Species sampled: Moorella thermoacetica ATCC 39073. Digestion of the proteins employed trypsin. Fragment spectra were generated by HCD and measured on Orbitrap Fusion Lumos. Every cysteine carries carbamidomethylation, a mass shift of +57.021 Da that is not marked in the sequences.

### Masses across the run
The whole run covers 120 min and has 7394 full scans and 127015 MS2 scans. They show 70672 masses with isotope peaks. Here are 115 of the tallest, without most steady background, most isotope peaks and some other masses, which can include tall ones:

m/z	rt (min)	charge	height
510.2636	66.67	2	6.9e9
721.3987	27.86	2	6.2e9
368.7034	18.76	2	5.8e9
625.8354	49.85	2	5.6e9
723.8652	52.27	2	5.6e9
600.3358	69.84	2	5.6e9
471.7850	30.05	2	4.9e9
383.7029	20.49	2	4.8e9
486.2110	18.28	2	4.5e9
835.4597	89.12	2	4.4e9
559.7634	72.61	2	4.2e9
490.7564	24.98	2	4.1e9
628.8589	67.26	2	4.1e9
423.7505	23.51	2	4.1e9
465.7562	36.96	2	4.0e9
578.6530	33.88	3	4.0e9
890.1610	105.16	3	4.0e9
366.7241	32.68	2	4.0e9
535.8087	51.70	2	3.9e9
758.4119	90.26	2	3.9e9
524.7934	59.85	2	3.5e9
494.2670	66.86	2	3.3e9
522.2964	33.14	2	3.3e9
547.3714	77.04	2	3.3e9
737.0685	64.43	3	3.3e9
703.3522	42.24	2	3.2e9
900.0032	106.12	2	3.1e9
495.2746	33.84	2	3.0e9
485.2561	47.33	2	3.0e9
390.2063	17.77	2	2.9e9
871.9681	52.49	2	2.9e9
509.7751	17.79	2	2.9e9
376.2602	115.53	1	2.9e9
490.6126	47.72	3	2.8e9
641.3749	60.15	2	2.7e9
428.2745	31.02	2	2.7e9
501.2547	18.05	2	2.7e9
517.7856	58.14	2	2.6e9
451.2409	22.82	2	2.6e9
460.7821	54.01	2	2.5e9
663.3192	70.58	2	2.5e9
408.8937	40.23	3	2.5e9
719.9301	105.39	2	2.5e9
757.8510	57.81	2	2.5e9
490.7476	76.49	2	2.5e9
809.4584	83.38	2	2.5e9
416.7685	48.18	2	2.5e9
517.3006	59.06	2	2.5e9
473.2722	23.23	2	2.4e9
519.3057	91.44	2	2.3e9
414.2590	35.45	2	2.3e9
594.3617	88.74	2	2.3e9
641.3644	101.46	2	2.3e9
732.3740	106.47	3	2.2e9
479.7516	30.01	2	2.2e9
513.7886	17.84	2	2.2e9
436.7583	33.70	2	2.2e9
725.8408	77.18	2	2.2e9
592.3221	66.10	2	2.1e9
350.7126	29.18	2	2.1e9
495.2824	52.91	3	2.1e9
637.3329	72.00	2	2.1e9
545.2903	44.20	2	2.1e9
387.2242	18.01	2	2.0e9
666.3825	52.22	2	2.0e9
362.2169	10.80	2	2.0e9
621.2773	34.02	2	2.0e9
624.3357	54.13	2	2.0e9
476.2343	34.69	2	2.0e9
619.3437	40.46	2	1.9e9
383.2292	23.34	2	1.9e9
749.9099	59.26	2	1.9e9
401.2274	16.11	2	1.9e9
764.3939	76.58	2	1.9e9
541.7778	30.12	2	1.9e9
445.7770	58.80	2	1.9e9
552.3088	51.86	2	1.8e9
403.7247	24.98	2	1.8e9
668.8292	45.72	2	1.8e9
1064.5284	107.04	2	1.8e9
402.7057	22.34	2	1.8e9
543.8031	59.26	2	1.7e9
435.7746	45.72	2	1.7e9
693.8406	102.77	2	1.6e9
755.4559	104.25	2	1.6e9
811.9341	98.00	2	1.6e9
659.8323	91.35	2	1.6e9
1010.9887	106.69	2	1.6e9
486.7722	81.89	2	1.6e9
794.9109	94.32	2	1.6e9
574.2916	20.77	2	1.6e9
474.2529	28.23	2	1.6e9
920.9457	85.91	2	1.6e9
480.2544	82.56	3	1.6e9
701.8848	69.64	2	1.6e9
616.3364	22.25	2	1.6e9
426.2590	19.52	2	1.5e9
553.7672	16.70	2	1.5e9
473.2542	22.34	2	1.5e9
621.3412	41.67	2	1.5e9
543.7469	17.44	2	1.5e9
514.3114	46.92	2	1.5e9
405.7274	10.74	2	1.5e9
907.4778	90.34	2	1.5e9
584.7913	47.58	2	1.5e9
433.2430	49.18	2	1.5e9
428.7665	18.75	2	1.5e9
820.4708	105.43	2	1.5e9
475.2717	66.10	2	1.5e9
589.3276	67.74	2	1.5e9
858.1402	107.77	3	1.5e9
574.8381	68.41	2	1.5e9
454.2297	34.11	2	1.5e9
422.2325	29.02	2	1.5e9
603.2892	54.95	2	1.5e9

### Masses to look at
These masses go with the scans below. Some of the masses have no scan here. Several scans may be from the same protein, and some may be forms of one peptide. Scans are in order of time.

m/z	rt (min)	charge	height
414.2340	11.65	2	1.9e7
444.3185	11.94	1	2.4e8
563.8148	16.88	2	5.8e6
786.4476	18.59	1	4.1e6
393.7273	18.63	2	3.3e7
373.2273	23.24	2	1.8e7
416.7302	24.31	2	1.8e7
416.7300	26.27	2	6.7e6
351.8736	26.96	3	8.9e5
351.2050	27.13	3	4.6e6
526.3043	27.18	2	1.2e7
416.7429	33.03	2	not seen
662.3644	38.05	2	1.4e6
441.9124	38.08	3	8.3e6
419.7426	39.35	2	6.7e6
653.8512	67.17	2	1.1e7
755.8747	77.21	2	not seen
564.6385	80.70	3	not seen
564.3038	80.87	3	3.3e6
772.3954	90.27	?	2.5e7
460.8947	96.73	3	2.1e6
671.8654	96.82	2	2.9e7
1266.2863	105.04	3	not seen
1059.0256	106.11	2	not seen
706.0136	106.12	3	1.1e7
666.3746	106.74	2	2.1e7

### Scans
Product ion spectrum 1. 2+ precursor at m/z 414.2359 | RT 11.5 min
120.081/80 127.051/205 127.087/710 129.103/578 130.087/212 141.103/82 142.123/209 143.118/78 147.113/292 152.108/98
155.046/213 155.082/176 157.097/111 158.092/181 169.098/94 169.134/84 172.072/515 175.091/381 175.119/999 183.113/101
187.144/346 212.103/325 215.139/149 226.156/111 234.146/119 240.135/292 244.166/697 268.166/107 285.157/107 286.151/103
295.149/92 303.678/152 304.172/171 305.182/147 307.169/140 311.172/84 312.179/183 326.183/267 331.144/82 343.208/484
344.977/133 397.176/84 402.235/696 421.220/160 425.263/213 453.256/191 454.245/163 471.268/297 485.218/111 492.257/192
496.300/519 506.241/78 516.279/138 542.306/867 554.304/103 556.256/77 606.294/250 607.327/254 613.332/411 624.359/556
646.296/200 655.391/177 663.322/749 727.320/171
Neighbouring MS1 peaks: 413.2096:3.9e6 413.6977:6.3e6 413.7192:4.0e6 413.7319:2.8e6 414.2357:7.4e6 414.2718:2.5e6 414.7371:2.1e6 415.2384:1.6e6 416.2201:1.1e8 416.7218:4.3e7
Shortlist: {"LTPNPASK": "99%"}
Protein: Carbon monoxide dehydrogenase (Moth_1972, Q2RH19)
Ion assignments: 129.103 -> y1-H2O+, 130.087 -> y1-NH3+, 147.113 -> y1+, 187.144 -> a2+, 215.139 -> b2+, 234.146 -> y2+, 305.182 -> y3+, 307.169 -> y6++, 402.235 -> y4+, 516.279 -> y5+, 613.332 -> y6+
Likely interfering peptide: GNIAQPAR (2+), giving 172.072 -> b2+, 175.119 -> y1+, 285.157 -> b3+, 343.208 -> y3+, 471.268 -> y4+, 542.306 -> y5+, 655.391 -> y6+

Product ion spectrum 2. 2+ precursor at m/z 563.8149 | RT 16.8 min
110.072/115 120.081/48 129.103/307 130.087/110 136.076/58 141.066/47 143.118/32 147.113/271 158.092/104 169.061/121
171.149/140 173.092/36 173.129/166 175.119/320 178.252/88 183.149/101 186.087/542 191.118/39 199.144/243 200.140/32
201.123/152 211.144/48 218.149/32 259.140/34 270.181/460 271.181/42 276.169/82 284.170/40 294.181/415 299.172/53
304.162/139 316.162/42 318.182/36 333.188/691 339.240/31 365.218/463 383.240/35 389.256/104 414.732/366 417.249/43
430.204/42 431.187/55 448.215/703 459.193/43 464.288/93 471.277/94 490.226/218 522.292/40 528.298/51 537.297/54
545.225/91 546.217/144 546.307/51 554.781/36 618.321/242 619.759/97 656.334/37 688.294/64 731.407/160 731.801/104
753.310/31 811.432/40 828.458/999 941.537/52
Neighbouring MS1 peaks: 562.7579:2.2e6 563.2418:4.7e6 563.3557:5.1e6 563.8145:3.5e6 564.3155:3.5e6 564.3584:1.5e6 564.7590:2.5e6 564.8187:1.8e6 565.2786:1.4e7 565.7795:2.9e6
Shortlist: {"ANLPLKGEER": "99%"}
Protein: Carbon monoxide dehydrogenase (Moth_1972, Q2RH19)
Ion assignments: 158.092 -> a2+, 169.061 -> b2-NH3+, 175.119 -> y1+, 186.087 -> b2+, 299.172 -> b3+, 304.162 -> y2+, 339.240 -> internal PLK, 414.732 -> y7++, 471.277 -> y8++, 490.226 -> y4+, 528.298 -> y9++, 618.321 -> y5+, 731.407 -> y6+, 811.432 -> y7-NH3+, 828.458 -> y7+, 941.537 -> y8+

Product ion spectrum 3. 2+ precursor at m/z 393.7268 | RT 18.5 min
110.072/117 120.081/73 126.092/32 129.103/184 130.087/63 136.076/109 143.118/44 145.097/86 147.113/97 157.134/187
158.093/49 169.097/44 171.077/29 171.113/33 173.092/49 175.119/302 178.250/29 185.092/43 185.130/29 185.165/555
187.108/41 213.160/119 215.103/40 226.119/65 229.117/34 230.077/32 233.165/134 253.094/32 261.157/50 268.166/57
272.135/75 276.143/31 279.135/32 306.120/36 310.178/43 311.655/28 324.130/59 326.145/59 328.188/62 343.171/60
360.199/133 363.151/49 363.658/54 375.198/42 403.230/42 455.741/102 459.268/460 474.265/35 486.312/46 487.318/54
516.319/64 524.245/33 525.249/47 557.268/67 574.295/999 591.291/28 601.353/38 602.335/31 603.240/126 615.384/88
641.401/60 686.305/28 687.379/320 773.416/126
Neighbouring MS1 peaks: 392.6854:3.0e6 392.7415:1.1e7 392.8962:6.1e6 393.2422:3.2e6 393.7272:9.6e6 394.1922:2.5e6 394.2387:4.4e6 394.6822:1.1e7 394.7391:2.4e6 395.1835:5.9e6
Shortlist: {"VLDVANR": "99%"}
Protein: Carbon monoxide dehydrogenase (Moth_1972, Q2RH19)
Ion assignments: 143.118 -> internal VA-CO, 158.093 -> y1-NH3+, 171.113 -> internal VA, 175.119 -> y1+, 185.165 -> a2+, 187.108 -> internal DV-CO, 213.160 -> b2+, 215.103 -> internal DV, 229.117 -> internal LD, 272.135 -> y2-NH3+, 279.135 -> y5-NH3++, 310.178 -> b3-H2O+, 328.188 -> b3+, 343.171 -> y3-NH3+, 360.199 -> y3+, 459.268 -> y4+, 557.268 -> y5-NH3+, 574.295 -> y5+, 687.379 -> y6+

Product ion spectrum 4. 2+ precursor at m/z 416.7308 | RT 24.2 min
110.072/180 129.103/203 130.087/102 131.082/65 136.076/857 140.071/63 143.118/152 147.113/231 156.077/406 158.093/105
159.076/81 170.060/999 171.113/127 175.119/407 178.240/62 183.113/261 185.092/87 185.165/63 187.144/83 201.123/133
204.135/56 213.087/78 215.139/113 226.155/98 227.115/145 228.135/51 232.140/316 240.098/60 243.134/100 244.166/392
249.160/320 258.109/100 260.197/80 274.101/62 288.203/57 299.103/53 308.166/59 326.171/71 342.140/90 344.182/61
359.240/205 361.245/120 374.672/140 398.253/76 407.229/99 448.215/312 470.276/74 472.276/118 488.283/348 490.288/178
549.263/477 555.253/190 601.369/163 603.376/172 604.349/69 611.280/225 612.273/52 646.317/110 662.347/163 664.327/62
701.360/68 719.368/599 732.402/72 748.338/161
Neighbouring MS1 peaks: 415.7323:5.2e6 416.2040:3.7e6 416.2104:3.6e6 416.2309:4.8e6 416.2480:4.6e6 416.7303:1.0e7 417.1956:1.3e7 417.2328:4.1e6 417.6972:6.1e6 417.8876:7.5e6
Shortlist: {"LGLTTDGR": "99%"}
Protein: Carbon monoxide dehydrogenase (Moth_1972, Q2RH19)
Ion assignments: 143.118 -> a2+, 158.093 -> y1-NH3+, 171.113 -> b2+, 175.119 -> y1+, 232.140 -> y2+, 274.101 -> internal TDG, 448.215 -> y4+, 549.263 -> y5+, 662.347 -> y6+, 701.360 -> y7-H2O+, 719.368 -> y7+

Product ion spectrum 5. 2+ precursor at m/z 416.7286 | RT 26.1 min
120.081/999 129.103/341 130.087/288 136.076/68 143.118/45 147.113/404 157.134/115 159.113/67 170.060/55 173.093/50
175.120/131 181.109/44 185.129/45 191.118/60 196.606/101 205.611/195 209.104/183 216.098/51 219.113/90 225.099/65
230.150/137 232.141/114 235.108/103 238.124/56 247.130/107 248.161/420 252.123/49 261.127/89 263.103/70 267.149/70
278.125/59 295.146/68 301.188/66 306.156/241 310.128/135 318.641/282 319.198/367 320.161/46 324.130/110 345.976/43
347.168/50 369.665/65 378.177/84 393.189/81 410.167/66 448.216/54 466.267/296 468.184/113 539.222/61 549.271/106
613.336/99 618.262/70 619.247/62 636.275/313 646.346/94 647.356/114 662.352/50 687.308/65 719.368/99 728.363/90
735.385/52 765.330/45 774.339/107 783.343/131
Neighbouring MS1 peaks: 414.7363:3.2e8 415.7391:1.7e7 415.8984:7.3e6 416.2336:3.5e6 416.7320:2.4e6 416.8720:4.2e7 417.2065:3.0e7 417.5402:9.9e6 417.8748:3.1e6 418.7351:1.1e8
Same precursor as scan 4, but 2 min later. The peaks in common include that scan's y1+, y2+, y4+, y6+ and y7+.
Shortlist: {"LGLTTDGR": "90%"}
Protein: Carbon monoxide dehydrogenase (Moth_1972, Q2RH19)
Ion assignments: 143.118 -> a2+, 175.120 -> y1+, 216.098 -> y4-NH3++, 232.141 -> y2+, 347.168 -> y3+, 448.216 -> y4+, 662.352 -> y6+, 719.368 -> y7+

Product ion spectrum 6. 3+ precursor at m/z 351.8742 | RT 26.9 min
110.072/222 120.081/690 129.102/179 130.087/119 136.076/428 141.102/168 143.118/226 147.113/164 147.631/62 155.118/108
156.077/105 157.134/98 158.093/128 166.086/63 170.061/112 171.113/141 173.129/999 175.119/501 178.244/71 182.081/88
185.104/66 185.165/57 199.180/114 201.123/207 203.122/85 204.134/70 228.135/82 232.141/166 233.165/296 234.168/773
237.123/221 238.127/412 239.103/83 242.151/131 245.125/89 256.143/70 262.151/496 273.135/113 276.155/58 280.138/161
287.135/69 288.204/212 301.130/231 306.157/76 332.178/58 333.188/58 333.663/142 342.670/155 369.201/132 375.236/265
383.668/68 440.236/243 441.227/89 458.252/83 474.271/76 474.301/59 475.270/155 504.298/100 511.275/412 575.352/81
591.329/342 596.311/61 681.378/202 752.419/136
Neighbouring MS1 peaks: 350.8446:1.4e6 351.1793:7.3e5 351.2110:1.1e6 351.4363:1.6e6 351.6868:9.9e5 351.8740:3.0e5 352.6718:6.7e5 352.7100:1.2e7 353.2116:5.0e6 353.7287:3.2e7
Shortlist: {"SLVAGLAAHGR picked at isotope +2": "99%"}
Protein: Carbon monoxide dehydrogenase (Moth_1972, Q2RH19)
Ion assignments: 110.072 -> imm(H), 158.093 -> y1-NH3+, 173.129 -> a2+, 175.119 -> y1+, 185.104 -> y3++, 201.123 -> b2+, 228.135 -> internal VAG, 232.141 -> y2+, 242.151 -> internal AGL, 256.143 -> y5++, 369.201 -> y3+, 440.236 -> y4+, 474.271 -> y10-NH3++, 511.275 -> y5+, 681.378 -> y7+, 752.419 -> y8+

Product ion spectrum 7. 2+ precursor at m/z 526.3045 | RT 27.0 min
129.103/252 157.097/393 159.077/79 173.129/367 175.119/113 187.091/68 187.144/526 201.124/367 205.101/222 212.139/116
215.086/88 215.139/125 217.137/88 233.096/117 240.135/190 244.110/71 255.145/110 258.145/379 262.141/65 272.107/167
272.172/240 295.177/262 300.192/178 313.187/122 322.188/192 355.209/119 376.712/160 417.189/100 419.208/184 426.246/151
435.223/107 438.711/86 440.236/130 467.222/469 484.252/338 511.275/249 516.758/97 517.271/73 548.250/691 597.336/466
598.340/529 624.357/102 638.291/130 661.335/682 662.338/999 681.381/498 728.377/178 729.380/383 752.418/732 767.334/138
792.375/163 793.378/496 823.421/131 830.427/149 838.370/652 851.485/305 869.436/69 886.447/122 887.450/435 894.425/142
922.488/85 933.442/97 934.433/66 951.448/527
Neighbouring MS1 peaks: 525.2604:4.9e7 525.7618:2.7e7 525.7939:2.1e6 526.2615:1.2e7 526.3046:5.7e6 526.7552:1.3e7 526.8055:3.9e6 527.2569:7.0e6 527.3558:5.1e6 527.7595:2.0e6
Shortlist: {"SLVAGLAAHGR": "99%"}
Protein: Carbon monoxide dehydrogenase (Moth_1972, Q2RH19)
Ion assignments: 173.129 -> a2+, 175.119 -> y1+, 201.124 -> b2+, 300.192 -> b3+, 313.187 -> internal AGLA, 376.712 -> y8++, 426.246 -> y9++, 440.236 -> y4+, 511.275 -> y5+, 624.357 -> y6+, 681.381 -> y7+, 752.418 -> y8+, 851.485 -> y9+
Likely interfering peptide: VGTMIEM(ox)PR (2+), giving 157.097 -> b2+, 258.145 -> b3+, 272.172 -> y2+, 419.208 -> y3+, 548.250 -> y4+, 661.335 -> y5+, 792.375 -> y6+

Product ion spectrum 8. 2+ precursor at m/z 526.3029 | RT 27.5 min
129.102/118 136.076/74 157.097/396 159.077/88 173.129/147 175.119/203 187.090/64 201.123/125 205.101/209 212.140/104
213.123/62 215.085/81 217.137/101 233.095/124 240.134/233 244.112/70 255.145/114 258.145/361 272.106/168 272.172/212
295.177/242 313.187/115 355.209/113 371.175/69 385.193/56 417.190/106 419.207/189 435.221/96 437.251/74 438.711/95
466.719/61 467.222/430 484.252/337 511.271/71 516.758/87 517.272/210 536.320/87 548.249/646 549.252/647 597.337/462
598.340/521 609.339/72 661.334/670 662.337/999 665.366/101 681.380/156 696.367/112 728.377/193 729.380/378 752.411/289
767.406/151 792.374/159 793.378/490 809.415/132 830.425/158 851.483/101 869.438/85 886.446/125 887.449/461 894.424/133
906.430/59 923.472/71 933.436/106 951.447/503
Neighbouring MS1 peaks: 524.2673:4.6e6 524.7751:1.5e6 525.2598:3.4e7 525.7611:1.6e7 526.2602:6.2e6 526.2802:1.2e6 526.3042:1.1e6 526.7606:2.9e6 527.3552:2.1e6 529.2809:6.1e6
Same precursor as scan 7 and at about the same time. Recurring here: scan 7's b2+, y1+, y5+, y7+, y8+ and y9+.
Shortlist: {"SLVAGLAAHGR": "90%"}
Protein: Carbon monoxide dehydrogenase (Moth_1972, Q2RH19)
Ion assignments: 173.129 -> a2+, 175.119 -> y1+, 201.123 -> b2+, 511.271 -> y5+, 681.380 -> y7+, 752.411 -> y8+, 851.483 -> y9+
Likely interfering peptide: VGTMIEM(ox)PR (2+), giving 157.097 -> b2+, 258.145 -> b3+, 272.172 -> y2+, 419.207 -> y3+, 548.249 -> y4+, 661.334 -> y5+, 792.374 -> y6+

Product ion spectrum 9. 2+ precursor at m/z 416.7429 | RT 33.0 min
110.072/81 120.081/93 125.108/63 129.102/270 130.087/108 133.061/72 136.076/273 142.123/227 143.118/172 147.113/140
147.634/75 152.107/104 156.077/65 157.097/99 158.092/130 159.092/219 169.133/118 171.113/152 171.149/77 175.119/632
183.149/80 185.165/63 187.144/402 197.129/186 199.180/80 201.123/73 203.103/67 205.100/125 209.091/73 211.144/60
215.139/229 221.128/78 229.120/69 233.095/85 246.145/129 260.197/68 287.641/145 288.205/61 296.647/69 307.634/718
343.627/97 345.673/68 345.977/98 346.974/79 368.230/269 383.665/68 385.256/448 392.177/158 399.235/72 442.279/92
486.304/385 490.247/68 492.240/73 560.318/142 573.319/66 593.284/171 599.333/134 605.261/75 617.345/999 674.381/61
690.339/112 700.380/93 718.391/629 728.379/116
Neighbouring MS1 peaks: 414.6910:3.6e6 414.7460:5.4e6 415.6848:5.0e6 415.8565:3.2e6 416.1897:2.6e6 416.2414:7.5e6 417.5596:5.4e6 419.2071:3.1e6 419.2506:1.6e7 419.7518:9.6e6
Shortlist: {"LTMTPIR picked at isotope +1": "99%"}
Protein: Carbon monoxide dehydrogenase (Moth_1972, Q2RH19)
Ion assignments: 158.092 -> y1-NH3+, 175.119 -> y1+, 183.149 -> internal PI-CO, 187.144 -> a2+, 197.129 -> b2-H2O+, 205.100 -> internal TM-CO, 211.144 -> internal PI, 215.139 -> b2+, 233.095 -> internal TM, 288.205 -> y2+, 368.230 -> y3-NH3+, 385.256 -> y3+, 486.304 -> y4+, 599.333 -> y5-H2O+, 617.345 -> y5+, 700.380 -> y6-H2O+, 718.391 -> y6+

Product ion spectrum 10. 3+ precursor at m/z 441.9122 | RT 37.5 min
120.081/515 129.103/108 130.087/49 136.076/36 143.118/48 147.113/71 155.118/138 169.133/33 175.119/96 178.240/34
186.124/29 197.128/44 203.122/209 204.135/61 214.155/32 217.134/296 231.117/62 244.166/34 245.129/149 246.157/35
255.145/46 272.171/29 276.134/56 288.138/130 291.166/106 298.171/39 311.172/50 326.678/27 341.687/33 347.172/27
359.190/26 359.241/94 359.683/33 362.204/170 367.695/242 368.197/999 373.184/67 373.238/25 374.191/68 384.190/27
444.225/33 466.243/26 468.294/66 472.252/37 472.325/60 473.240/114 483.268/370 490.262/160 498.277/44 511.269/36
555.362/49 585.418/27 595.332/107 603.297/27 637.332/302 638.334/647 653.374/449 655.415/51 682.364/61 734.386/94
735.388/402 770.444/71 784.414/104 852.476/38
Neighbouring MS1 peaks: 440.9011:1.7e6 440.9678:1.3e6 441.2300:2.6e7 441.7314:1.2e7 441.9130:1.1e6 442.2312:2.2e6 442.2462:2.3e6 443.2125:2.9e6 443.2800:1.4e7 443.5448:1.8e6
Shortlist: {"QLMVGLSPSHVR": "90%"}
Protein: Sulfite reductase, dissimilatory-type subunit alpha (dsvA_1, A0A1J5NQK7, Neomoorella thermoacetica)
Ion assignments: 175.119 -> y1+, 214.155 -> a2+, 298.171 -> y5++, 341.687 -> y6++, 373.184 -> b3+, 472.252 -> b4+, 498.277 -> y4+, 511.269 -> b5-H2O+, 595.332 -> y5+, 682.364 -> y6+, 852.476 -> y8+
Likely interfering peptide: FPFQASGK (2+), giving 147.113 -> y1+, 204.135 -> y2+, 245.129 -> b2+, 291.166 -> y3+, 362.204 -> y4+, 490.262 -> y5+, 637.332 -> y6+, 734.386 -> y7+

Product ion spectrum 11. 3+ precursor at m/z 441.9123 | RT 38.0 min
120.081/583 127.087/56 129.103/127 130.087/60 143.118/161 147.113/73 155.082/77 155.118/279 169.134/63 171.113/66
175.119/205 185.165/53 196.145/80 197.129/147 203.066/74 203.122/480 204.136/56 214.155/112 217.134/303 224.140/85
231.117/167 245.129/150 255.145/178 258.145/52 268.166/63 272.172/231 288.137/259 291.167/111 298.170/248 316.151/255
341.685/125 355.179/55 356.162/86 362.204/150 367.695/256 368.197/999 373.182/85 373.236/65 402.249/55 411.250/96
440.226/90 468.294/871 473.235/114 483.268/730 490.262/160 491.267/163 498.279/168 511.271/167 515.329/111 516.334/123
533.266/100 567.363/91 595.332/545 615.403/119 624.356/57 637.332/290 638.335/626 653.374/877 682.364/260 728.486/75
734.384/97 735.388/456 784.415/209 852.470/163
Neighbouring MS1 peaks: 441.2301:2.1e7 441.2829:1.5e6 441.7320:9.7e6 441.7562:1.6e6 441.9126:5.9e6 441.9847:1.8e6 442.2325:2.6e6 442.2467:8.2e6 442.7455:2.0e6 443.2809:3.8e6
Same precursor as scan 10 and at about the same time. Recurring here: that scan's y1+, y4+, y5+, y5++, y6+, y6++ and y8+.
Shortlist: {"QLMVGLSPSHVR": "99%"}
Protein: Sulfite reductase, dissimilatory-type subunit alpha (dsvA_1, A0A1J5NQK7, Neomoorella thermoacetica)
Ion assignments: 175.119 -> y1+, 214.155 -> a2+, 224.140 -> b2-H2O+, 298.170 -> y5++, 341.685 -> y6++, 355.179 -> b3-H2O+, 356.162 -> b3-NH3+, 411.250 -> y3+, 498.279 -> y4+, 511.271 -> b5-H2O+, 595.332 -> y5+, 624.356 -> b6-H2O+, 682.364 -> y6+, 852.470 -> y8+
Likely interfering peptide: FPFQASGK (2+), giving 147.113 -> y1+, 204.136 -> y2+, 245.129 -> b2+, 291.167 -> y3+, 362.204 -> y4+, 490.262 -> y5+, 637.332 -> y6+, 734.384 -> y7+

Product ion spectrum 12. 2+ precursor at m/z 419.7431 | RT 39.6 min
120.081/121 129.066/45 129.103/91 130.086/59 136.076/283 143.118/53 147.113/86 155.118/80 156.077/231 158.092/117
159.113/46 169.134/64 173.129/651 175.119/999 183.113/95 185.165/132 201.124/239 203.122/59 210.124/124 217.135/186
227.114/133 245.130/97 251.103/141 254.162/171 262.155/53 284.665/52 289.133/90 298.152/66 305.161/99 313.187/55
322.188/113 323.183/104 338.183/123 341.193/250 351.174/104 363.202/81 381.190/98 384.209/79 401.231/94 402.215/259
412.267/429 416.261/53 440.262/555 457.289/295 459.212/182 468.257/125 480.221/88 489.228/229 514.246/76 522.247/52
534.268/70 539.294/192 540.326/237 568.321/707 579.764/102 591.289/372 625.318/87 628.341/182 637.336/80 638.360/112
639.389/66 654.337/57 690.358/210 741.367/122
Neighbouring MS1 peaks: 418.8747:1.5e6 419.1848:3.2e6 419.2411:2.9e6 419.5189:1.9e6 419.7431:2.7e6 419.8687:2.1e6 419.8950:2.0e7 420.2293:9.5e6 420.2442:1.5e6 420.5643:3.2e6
Against scan 8, this peptide measures about 213.12 Da lighter. Shared peaks include that scan's b2+. Shifted by that mass: that scan's y5+ to 298.152 (y3+ here), y7+ to 468.257 (y5+ here), y8+ to 539.294 (y6+ here), y9+ to 638.360 (y7+ here).
Shortlist: {"SLVAGLAAH": "85%"}
Protein: Carbon monoxide dehydrogenase (Moth_1972, Q2RH19)
Ion assignments: 156.077 -> y1+, 173.129 -> a2+, 183.113 -> b2-H2O+, 201.124 -> b2+, 227.114 -> y2+, 298.152 -> y3+, 468.257 -> y5+, 539.294 -> y6+, 638.360 -> y7+

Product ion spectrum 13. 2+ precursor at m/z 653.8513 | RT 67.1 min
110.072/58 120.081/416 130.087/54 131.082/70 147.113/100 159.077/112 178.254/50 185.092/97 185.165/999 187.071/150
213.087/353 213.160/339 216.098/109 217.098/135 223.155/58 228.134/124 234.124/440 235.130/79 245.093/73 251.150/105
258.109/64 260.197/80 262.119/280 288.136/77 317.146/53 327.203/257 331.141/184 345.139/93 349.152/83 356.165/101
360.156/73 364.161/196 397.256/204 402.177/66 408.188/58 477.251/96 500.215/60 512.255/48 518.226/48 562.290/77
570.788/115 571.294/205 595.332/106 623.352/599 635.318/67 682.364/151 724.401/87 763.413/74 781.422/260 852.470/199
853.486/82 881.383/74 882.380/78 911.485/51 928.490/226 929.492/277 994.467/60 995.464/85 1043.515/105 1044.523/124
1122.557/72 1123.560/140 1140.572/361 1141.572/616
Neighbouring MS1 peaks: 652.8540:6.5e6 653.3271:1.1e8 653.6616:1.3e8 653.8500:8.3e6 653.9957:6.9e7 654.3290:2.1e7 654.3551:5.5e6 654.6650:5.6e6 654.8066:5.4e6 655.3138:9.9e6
Compared with scan 10, the neutral mass is about 17.03 Da lighter. Recurring here: scan 10's y5+, y6+ and y8+. Shifted by that mass: that scan's b3+ to 356.165.
Shortlist: {"(pyro)-QLMVGLSPSHVR": "90%"}
Protein: Sulfite reductase, dissimilatory-type subunit alpha (dsvA_1, A0A1J5NQK7, Neomoorella thermoacetica)
Ion assignments: 110.072 -> imm(H), 356.165 -> b3+, 512.255 -> b5+, 595.332 -> y5+, 682.364 -> y6+, 852.470 -> y8+
Likely interfering peptide: VINFSAGEPDFGTPEHIK (3+), giving 147.113 -> y1+, 213.160 -> b2+, 260.197 -> y2+, 327.203 -> b3+, 397.256 -> y3+, 623.352 -> y5+, 724.401 -> y6+, 781.422 -> y7+, 928.490 -> y8+, 1043.515 -> y9+, 1140.572 -> y10+

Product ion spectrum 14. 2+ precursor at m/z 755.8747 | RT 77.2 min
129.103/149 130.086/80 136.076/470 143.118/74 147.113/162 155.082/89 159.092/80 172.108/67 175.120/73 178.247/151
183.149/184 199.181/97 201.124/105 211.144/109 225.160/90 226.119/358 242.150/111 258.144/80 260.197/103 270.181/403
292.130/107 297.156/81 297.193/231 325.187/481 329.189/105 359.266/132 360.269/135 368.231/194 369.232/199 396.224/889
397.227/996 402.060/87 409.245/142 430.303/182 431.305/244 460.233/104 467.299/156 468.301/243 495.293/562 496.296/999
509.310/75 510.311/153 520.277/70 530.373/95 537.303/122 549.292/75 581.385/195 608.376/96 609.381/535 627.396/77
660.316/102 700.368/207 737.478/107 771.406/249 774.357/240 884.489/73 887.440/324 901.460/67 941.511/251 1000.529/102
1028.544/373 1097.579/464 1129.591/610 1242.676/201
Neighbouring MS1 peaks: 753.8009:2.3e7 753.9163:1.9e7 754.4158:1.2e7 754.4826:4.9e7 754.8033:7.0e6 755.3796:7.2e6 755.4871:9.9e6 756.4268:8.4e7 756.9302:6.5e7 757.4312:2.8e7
Shortlist: {"YSYPILNAEMPGR": "90%"}
Protein: Carbon monoxide dehydrogenase (Moth_1972, Q2RH19)
Ion assignments: 136.076 -> imm(Y), 175.120 -> y1+, 329.189 -> y3+, 460.233 -> y4+, 549.292 -> y10++, 660.316 -> y6+, 774.357 -> y7+, 887.440 -> y8+, 1000.529 -> y9+, 1097.579 -> y10+
Likely interfering peptide: VGIITSGIAYQYVK (2+), giving 147.113 -> y1+, 270.181 -> b3+, 409.245 -> y3+, 537.303 -> y4+, 700.368 -> y5+, 771.406 -> y6+, 884.489 -> y7+, 941.511 -> y8+, 1028.544 -> y9+, 1129.591 -> y10+, 1242.676 -> y11+

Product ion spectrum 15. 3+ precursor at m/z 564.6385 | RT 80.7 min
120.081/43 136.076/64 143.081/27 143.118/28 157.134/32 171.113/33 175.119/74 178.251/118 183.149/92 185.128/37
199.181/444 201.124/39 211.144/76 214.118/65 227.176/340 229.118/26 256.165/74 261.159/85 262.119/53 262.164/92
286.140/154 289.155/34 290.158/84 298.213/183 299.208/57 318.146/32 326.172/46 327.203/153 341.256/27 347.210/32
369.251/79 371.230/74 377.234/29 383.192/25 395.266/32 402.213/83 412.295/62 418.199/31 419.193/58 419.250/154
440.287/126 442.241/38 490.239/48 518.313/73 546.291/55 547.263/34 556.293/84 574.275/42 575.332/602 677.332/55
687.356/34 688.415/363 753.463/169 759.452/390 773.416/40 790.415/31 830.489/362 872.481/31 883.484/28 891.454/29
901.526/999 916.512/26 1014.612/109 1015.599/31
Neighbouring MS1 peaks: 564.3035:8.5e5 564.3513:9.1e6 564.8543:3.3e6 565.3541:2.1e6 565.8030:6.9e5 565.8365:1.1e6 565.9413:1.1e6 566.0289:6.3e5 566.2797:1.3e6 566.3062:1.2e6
Shortlist: {"HAHEVILTIMAAAEGK picked at isotope +1": "65%"}
Protein: Carbon monoxide dehydrogenase (Moth_1972, Q2RH19), if the peptide is right
Ion assignments: 442.241 -> b8-H2O++, 546.291 -> y6+, 574.275 -> b5+, 677.332 -> y7+, 687.356 -> b6+, 790.415 -> y8+, 883.484 -> b8-H2O+, 891.454 -> y9+

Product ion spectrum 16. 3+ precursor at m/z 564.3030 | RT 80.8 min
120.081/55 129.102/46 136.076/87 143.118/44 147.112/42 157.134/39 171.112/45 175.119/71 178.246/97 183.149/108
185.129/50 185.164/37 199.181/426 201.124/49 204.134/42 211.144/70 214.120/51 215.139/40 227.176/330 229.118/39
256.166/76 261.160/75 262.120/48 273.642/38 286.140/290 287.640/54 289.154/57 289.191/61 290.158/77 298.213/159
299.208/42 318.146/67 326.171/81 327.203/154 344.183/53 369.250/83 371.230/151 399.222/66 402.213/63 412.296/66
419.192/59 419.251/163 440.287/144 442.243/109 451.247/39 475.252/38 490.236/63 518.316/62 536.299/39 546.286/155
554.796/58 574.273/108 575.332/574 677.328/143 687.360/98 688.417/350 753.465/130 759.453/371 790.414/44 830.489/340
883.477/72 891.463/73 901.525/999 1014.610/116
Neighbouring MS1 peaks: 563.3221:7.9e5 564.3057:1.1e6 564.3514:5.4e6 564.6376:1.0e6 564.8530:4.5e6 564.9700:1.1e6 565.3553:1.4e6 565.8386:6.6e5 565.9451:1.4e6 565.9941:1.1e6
Shortlist: {"HAHEVILTIMAAAEGK": "90%"}
Protein: Carbon monoxide dehydrogenase (Moth_1972, Q2RH19)
Ion assignments: 129.102 -> y1-H2O+, 147.112 -> y1+, 204.134 -> y2+, 287.640 -> b5++, 344.183 -> b6++, 442.243 -> b8-H2O++, 451.247 -> b8++, 475.252 -> y5+, 546.286 -> y6+, 574.273 -> b5+, 677.328 -> y7+, 687.360 -> b6+, 790.414 -> y8+, 883.477 -> b8-H2O+, 891.463 -> y9+
Likely interfering peptide: ILAAALGVPFR (2+), giving 175.119 -> y1+, 227.176 -> b2+, 298.213 -> b3+, 369.250 -> b4+, 440.287 -> b5+, 575.332 -> y5+, 688.417 -> y6+, 759.453 -> y7+, 830.489 -> y8+, 901.525 -> y9+, 1014.610 -> y10+

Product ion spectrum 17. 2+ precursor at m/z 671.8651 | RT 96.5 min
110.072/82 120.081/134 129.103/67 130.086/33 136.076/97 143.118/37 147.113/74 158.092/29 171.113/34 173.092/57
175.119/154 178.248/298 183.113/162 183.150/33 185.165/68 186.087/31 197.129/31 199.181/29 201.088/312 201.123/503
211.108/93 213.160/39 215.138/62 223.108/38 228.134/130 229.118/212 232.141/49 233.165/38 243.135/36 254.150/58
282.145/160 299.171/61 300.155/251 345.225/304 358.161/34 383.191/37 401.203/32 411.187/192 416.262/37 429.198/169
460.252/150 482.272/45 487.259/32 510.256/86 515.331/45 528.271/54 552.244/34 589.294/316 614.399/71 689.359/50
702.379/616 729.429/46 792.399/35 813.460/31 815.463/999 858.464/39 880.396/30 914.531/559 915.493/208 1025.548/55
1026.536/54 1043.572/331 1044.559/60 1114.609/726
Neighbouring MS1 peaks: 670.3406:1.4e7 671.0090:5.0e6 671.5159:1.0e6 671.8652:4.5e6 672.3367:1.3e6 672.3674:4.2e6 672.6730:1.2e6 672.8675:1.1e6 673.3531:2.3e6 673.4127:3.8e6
Shortlist: {"EVAEVLLEDLGR": "99%"}
Protein: Carbon monoxide dehydrogenase (Moth_1972, Q2RH19)
Ion assignments: 143.118 -> internal VA-CO, 158.092 -> y1-NH3+, 171.113 -> internal VA, 173.092 -> internal AE-CO, 175.119 -> y1+, 185.165 -> internal VL-CO, 201.088 -> internal AE, 201.123 -> a2+, 211.108 -> b2-H2O+, 213.160 -> internal VL, 215.138 -> internal LE-CO, 229.118 -> b2+, 232.141 -> y2+, 243.135 -> internal LE, 282.145 -> b3-H2O+, 300.155 -> b3+, 345.225 -> y3+, 358.161 -> internal LED, 401.203 -> a4+, 411.187 -> b4-H2O+, 429.198 -> b4+, 460.252 -> y4+, 510.256 -> b5-H2O+, 528.271 -> b5+, 589.294 -> y5+, 702.379 -> y6+, 815.463 -> y7+, 914.531 -> y8+, 1043.572 -> y9+, 1114.609 -> y10+

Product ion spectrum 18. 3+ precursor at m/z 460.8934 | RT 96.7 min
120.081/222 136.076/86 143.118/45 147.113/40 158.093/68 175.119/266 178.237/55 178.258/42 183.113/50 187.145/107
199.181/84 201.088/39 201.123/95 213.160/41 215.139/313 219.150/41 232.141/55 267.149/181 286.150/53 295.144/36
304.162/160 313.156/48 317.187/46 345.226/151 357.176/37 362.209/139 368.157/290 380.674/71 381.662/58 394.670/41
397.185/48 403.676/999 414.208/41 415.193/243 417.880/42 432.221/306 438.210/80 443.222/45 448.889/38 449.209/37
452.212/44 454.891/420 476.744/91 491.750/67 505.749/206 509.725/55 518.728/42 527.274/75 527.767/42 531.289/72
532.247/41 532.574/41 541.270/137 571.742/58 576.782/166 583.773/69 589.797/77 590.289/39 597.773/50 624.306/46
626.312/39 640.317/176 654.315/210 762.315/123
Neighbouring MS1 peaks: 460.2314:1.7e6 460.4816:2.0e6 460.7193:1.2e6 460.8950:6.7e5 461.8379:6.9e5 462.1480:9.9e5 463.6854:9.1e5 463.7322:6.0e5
Against scan 17, the neutral mass is about 37.94 Da heavier. The peaks in common include scan 17's y1+, y2+ and y3+.
Shortlist: {"EVAEVLLEDLGR plus a calcium ion in place of two protons (+37.947 Da), site not determined": "90%"}
Protein: Carbon monoxide dehydrogenase (Moth_1972, Q2RH19)
Ion assignments: 158.093 -> y1-NH3+, 175.119 -> y1+, 201.123 -> a2+, 232.141 -> y2+, 345.226 -> y3+, 417.880 -> y11+++, 443.222 -> y4-NH3+, 454.891 -> prec-H2O+++, 476.744 -> y8++, 541.270 -> y9++, 576.782 -> y10++, 626.312 -> y11++

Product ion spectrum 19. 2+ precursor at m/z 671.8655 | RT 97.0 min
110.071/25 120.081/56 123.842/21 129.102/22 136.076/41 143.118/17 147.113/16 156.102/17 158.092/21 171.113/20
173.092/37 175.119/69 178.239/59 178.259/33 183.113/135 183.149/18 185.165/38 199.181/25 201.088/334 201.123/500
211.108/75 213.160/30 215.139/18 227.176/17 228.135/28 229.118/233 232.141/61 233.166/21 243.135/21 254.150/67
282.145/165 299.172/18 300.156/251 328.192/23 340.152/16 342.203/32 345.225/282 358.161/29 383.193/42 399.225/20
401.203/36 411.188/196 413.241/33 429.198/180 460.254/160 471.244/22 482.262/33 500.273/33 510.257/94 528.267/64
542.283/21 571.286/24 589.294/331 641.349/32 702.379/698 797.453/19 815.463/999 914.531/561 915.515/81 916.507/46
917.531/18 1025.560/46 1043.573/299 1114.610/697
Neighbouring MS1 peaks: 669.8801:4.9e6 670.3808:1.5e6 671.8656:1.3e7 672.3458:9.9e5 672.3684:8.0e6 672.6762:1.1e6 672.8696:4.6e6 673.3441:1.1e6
The same precursor as scan 17. Recurring here: that scan's y3+, y4+, y5+, y6+, y7+, y8+, y9+ and y10+.
Shortlist: {"EVAEVLLEDLGR": "99%"}
Protein: Carbon monoxide dehydrogenase (Moth_1972, Q2RH19)
Ion assignments: 143.118 -> internal VA-CO, 158.092 -> y1-NH3+, 171.113 -> internal VA, 173.092 -> internal AE-CO, 175.119 -> y1+, 185.165 -> internal VL-CO, 199.181 -> internal LL-CO, 201.088 -> internal AE, 201.123 -> a2+, 211.108 -> b2-H2O+, 213.160 -> internal VL, 215.139 -> internal LE-CO, 227.176 -> internal LL, 229.118 -> b2+, 232.141 -> y2+, 243.135 -> internal LE, 282.145 -> b3-H2O+, 300.156 -> b3+, 340.152 -> internal LED-H2O, 342.203 -> internal EVL, 345.225 -> y3+, 358.161 -> internal LED, 399.225 -> y7-H2O++, 401.203 -> a4+, 411.188 -> b4-H2O+, 413.241 -> internal AEVL, 429.198 -> b4+, 460.254 -> y4+, 471.244 -> internal LLED, 500.273 -> a5+, 510.257 -> b5-H2O+, 528.267 -> b5+, 571.286 -> y5-H2O+, 589.294 -> y5+, 641.349 -> b6+, 702.379 -> y6+, 797.453 -> y7-H2O+, 815.463 -> y7+, 914.531 -> y8+, 1025.560 -> y9-H2O+, 1043.573 -> y9+, 1114.610 -> y10+

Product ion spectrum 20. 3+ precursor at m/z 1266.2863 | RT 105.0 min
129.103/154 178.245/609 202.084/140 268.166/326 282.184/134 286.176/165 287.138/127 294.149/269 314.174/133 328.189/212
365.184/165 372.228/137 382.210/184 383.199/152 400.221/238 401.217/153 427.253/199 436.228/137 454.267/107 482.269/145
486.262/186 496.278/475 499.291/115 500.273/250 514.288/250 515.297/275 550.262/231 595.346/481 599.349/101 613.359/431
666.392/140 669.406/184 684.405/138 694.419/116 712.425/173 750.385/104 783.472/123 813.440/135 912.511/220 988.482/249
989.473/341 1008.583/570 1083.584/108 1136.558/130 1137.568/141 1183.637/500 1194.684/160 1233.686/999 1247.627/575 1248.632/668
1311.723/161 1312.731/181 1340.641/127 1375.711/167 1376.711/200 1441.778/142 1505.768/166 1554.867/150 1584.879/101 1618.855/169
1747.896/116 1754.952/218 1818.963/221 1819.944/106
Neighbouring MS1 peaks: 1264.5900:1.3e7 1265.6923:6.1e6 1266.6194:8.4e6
Shortlist: {"SNYPLAMYEAGLAEGESAYGHGGYISVPELPAGVAVR picked at isotope +1": "60%"}
Protein: Sulfite reductase, dissimilatory-type subunit alpha (dsvA_1, A0A1J5NQK7, Neomoorella thermoacetica), if the peptide is right
Ion assignments: 202.084 -> b2+, 496.278 -> y10-NH3++, 669.406 -> y7+, 1008.583 -> y10+, 1194.684 -> y12+, 1584.879 -> y16+

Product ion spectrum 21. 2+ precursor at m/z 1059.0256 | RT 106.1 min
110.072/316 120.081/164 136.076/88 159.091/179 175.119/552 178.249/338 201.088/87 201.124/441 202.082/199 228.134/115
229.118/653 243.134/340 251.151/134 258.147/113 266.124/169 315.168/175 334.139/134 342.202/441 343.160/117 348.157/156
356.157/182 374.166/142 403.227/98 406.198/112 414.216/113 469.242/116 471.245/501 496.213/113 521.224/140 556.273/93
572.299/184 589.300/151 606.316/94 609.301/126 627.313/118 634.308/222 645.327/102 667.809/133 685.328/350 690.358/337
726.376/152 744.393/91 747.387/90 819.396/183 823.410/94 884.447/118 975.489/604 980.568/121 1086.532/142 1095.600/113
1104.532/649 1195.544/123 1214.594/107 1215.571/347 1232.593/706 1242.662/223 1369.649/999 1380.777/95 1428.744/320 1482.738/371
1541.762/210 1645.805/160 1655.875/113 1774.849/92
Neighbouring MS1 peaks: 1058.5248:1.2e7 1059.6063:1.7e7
Shortlist: {"DLLEYLHQEGVETWLDR picked at isotope +1": "99%"}
Protein: Carbon monoxide dehydrogenase (Moth_1972, Q2RH19)
Ion assignments: 110.072 -> imm(H), 136.076 -> imm(Y), 159.091 -> imm(W), 175.119 -> y1+, 201.124 -> a2+, 229.118 -> b2+, 243.134 -> internal LE, 251.151 -> internal LH, 266.124 -> internal HQ, 342.202 -> b3+, 403.227 -> y3+, 406.198 -> internal LEY, 414.216 -> internal YLH, 471.245 -> b4+, 606.316 -> a5+, 634.308 -> b5+, 685.328 -> y11++, 690.358 -> y5+, 747.387 -> b6+, 819.396 -> y6+, 823.410 -> y13++, 884.447 -> b7+, 975.489 -> y8+, 1086.532 -> y9-H2O+, 1104.532 -> y9+, 1214.594 -> y10-H2O+, 1215.571 -> y10-NH3+, 1232.593 -> y10+, 1369.649 -> y11+, 1482.738 -> y12+, 1645.805 -> y13+, 1774.849 -> y14+

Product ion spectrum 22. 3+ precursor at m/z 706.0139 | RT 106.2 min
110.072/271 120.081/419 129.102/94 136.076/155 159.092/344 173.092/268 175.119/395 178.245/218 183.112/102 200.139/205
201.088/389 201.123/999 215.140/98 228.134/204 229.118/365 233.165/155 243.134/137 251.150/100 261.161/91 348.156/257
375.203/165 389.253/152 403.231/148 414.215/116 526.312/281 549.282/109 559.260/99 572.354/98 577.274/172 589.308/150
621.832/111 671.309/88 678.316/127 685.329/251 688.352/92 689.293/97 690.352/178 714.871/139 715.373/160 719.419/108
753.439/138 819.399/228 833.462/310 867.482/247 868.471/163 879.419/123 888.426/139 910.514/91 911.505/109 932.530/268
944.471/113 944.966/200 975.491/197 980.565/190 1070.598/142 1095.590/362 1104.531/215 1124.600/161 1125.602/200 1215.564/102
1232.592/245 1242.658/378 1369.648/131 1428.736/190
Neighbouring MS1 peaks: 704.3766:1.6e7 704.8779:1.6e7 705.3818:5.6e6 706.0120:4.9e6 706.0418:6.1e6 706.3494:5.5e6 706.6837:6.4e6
Shortlist: {"DLLEYLHQEGVETWLDR": "99%"}
Protein: Carbon monoxide dehydrogenase (Moth_1972, Q2RH19)
Ion assignments: 110.072 -> imm(H), 136.076 -> imm(Y), 159.092 -> imm(W), 175.119 -> y1+, 201.123 -> a2+, 229.118 -> b2+, 403.231 -> y3+, 414.215 -> internal YLH, 589.308 -> y4+, 685.329 -> y11++, 690.352 -> y5+, 819.399 -> y6+, 879.419 -> y14-NH3++, 944.471 -> y15++, 944.966 -> y15++ iso1, 975.491 -> y8+, 1104.531 -> y9+, 1215.564 -> y10-NH3+, 1232.592 -> y10+, 1369.648 -> y11+
Likely interfering peptide: LPHLPPSLASGIVNFVQGLR (3+), giving 572.354 -> y5+, 719.419 -> y6+, 833.462 -> y7+, 932.530 -> y8+, 1070.598 -> b11+

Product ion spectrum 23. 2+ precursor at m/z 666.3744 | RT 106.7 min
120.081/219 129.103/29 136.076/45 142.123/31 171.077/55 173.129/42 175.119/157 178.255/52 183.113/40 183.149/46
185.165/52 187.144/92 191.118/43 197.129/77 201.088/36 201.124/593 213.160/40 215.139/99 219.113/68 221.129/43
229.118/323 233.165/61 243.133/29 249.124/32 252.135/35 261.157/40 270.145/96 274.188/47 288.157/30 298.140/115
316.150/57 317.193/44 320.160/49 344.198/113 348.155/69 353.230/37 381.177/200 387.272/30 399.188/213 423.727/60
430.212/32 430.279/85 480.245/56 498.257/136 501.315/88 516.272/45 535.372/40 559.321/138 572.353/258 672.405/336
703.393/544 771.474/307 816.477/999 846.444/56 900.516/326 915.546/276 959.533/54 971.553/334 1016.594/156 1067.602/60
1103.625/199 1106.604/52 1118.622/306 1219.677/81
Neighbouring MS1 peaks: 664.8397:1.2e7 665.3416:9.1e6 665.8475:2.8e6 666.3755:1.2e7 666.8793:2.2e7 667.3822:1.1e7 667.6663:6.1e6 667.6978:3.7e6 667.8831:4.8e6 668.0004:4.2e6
Shortlist: {"DLSTVIMANLVR": "99%"}
Protein: Carbon monoxide dehydrogenase (Moth_1972, Q2RH19)
Ion assignments: 175.119 -> y1+, 185.165 -> internal VI-CO, 201.124 -> a2+, 213.160 -> internal VI, 229.118 -> b2+, 274.188 -> y2+, 288.157 -> a3+, 298.140 -> b3-H2O+, 316.150 -> b3+, 344.198 -> internal VIM, 387.272 -> y3+, 399.188 -> b4-H2O+, 430.212 -> internal IMAN, 498.257 -> b5-H2O+, 501.315 -> y4+, 516.272 -> b5+, 572.353 -> y5+, 703.393 -> y6+, 816.477 -> y7+, 915.546 -> y8+, 1016.594 -> y9+, 1103.625 -> y10+
Likely interfering peptide: LTFAEVIELAAR (2+), giving 215.139 -> b2+, 317.193 -> y3+, 430.279 -> y4+, 559.321 -> y5+, 672.405 -> y6+, 771.474 -> y7+, 900.516 -> y8+, 971.553 -> y9+, 1118.622 -> y10+, 1219.677 -> y11+

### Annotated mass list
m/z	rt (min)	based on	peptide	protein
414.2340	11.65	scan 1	LTPNPASK	Carbon monoxide dehydrogenase (Q2RH19)
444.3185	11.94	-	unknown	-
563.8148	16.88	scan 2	ANLPLKGEER	Carbon monoxide dehydrogenase (Q2RH19)
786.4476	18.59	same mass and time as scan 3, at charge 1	VLDVANR	Carbon monoxide dehydrogenase (Q2RH19)
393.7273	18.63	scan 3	VLDVANR	Carbon monoxide dehydrogenase (Q2RH19)
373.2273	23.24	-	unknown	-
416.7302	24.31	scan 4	LGLTTDGR	Carbon monoxide dehydrogenase (Q2RH19)
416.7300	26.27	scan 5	LGLTTDGR	Carbon monoxide dehydrogenase (Q2RH19)
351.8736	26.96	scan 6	SLVAGLAAHGR picked at isotope +2	Carbon monoxide dehydrogenase (Q2RH19)
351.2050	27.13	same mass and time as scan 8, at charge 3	SLVAGLAAHGR	Carbon monoxide dehydrogenase (Q2RH19)
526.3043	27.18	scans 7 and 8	SLVAGLAAHGR	Carbon monoxide dehydrogenase (Q2RH19)
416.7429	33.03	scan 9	LTMTPIR picked at isotope +1	Carbon monoxide dehydrogenase (Q2RH19)
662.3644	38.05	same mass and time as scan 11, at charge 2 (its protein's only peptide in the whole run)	QLMVGLSPSHVR	Sulfite reductase, dissimilatory-type subunit alpha (A0A1J5NQK7) (rests on one peptide)
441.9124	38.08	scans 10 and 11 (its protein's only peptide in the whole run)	QLMVGLSPSHVR	Sulfite reductase, dissimilatory-type subunit alpha (A0A1J5NQK7) (rests on one peptide)
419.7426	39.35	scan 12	SLVAGLAAH	Carbon monoxide dehydrogenase (Q2RH19)
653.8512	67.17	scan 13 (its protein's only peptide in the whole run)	(pyro)-QLMVGLSPSHVR	Sulfite reductase, dissimilatory-type subunit alpha (A0A1J5NQK7) (rests on one peptide)
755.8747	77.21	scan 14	YSYPILNAEMPGR	Carbon monoxide dehydrogenase (Q2RH19)
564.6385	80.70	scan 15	HAHEVILTIMAAAEGK picked at isotope +1 (uncertain)	Carbon monoxide dehydrogenase (Q2RH19), if the peptide is right
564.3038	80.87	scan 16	HAHEVILTIMAAAEGK	Carbon monoxide dehydrogenase (Q2RH19)
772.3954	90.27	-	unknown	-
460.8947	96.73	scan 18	EVAEVLLEDLGR, carrying a calcium ion in place of two protons (+37.947 Da) at an undetermined site	Carbon monoxide dehydrogenase (Q2RH19)
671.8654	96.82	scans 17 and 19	EVAEVLLEDLGR	Carbon monoxide dehydrogenase (Q2RH19)
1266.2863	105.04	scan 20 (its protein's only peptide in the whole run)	SNYPLAMYEAGLAEGESAYGHGGYISVPELPAGVAVR picked at isotope +1 (uncertain)	Sulfite reductase, dissimilatory-type subunit alpha (A0A1J5NQK7), if the peptide is right (rests on one peptide)
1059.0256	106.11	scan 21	DLLEYLHQEGVETWLDR picked at isotope +1	Carbon monoxide dehydrogenase (Q2RH19)
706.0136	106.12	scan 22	DLLEYLHQEGVETWLDR	Carbon monoxide dehydrogenase (Q2RH19)
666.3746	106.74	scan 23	DLSTVIMANLVR	Carbon monoxide dehydrogenase (Q2RH19)

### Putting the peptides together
- Scans 1, 2, 3, 4, 5, 6, 7, 8, 9, 12, 14, 16, 17, 18, 19, 21, 22 and 23: 12 peptides of Carbon monoxide dehydrogenase (Moth_1972, Q2RH19). These scans cover residues 3-15, 21-45, 84-147 and 155-173 of its 655 residues. Scan 15 may belong here too.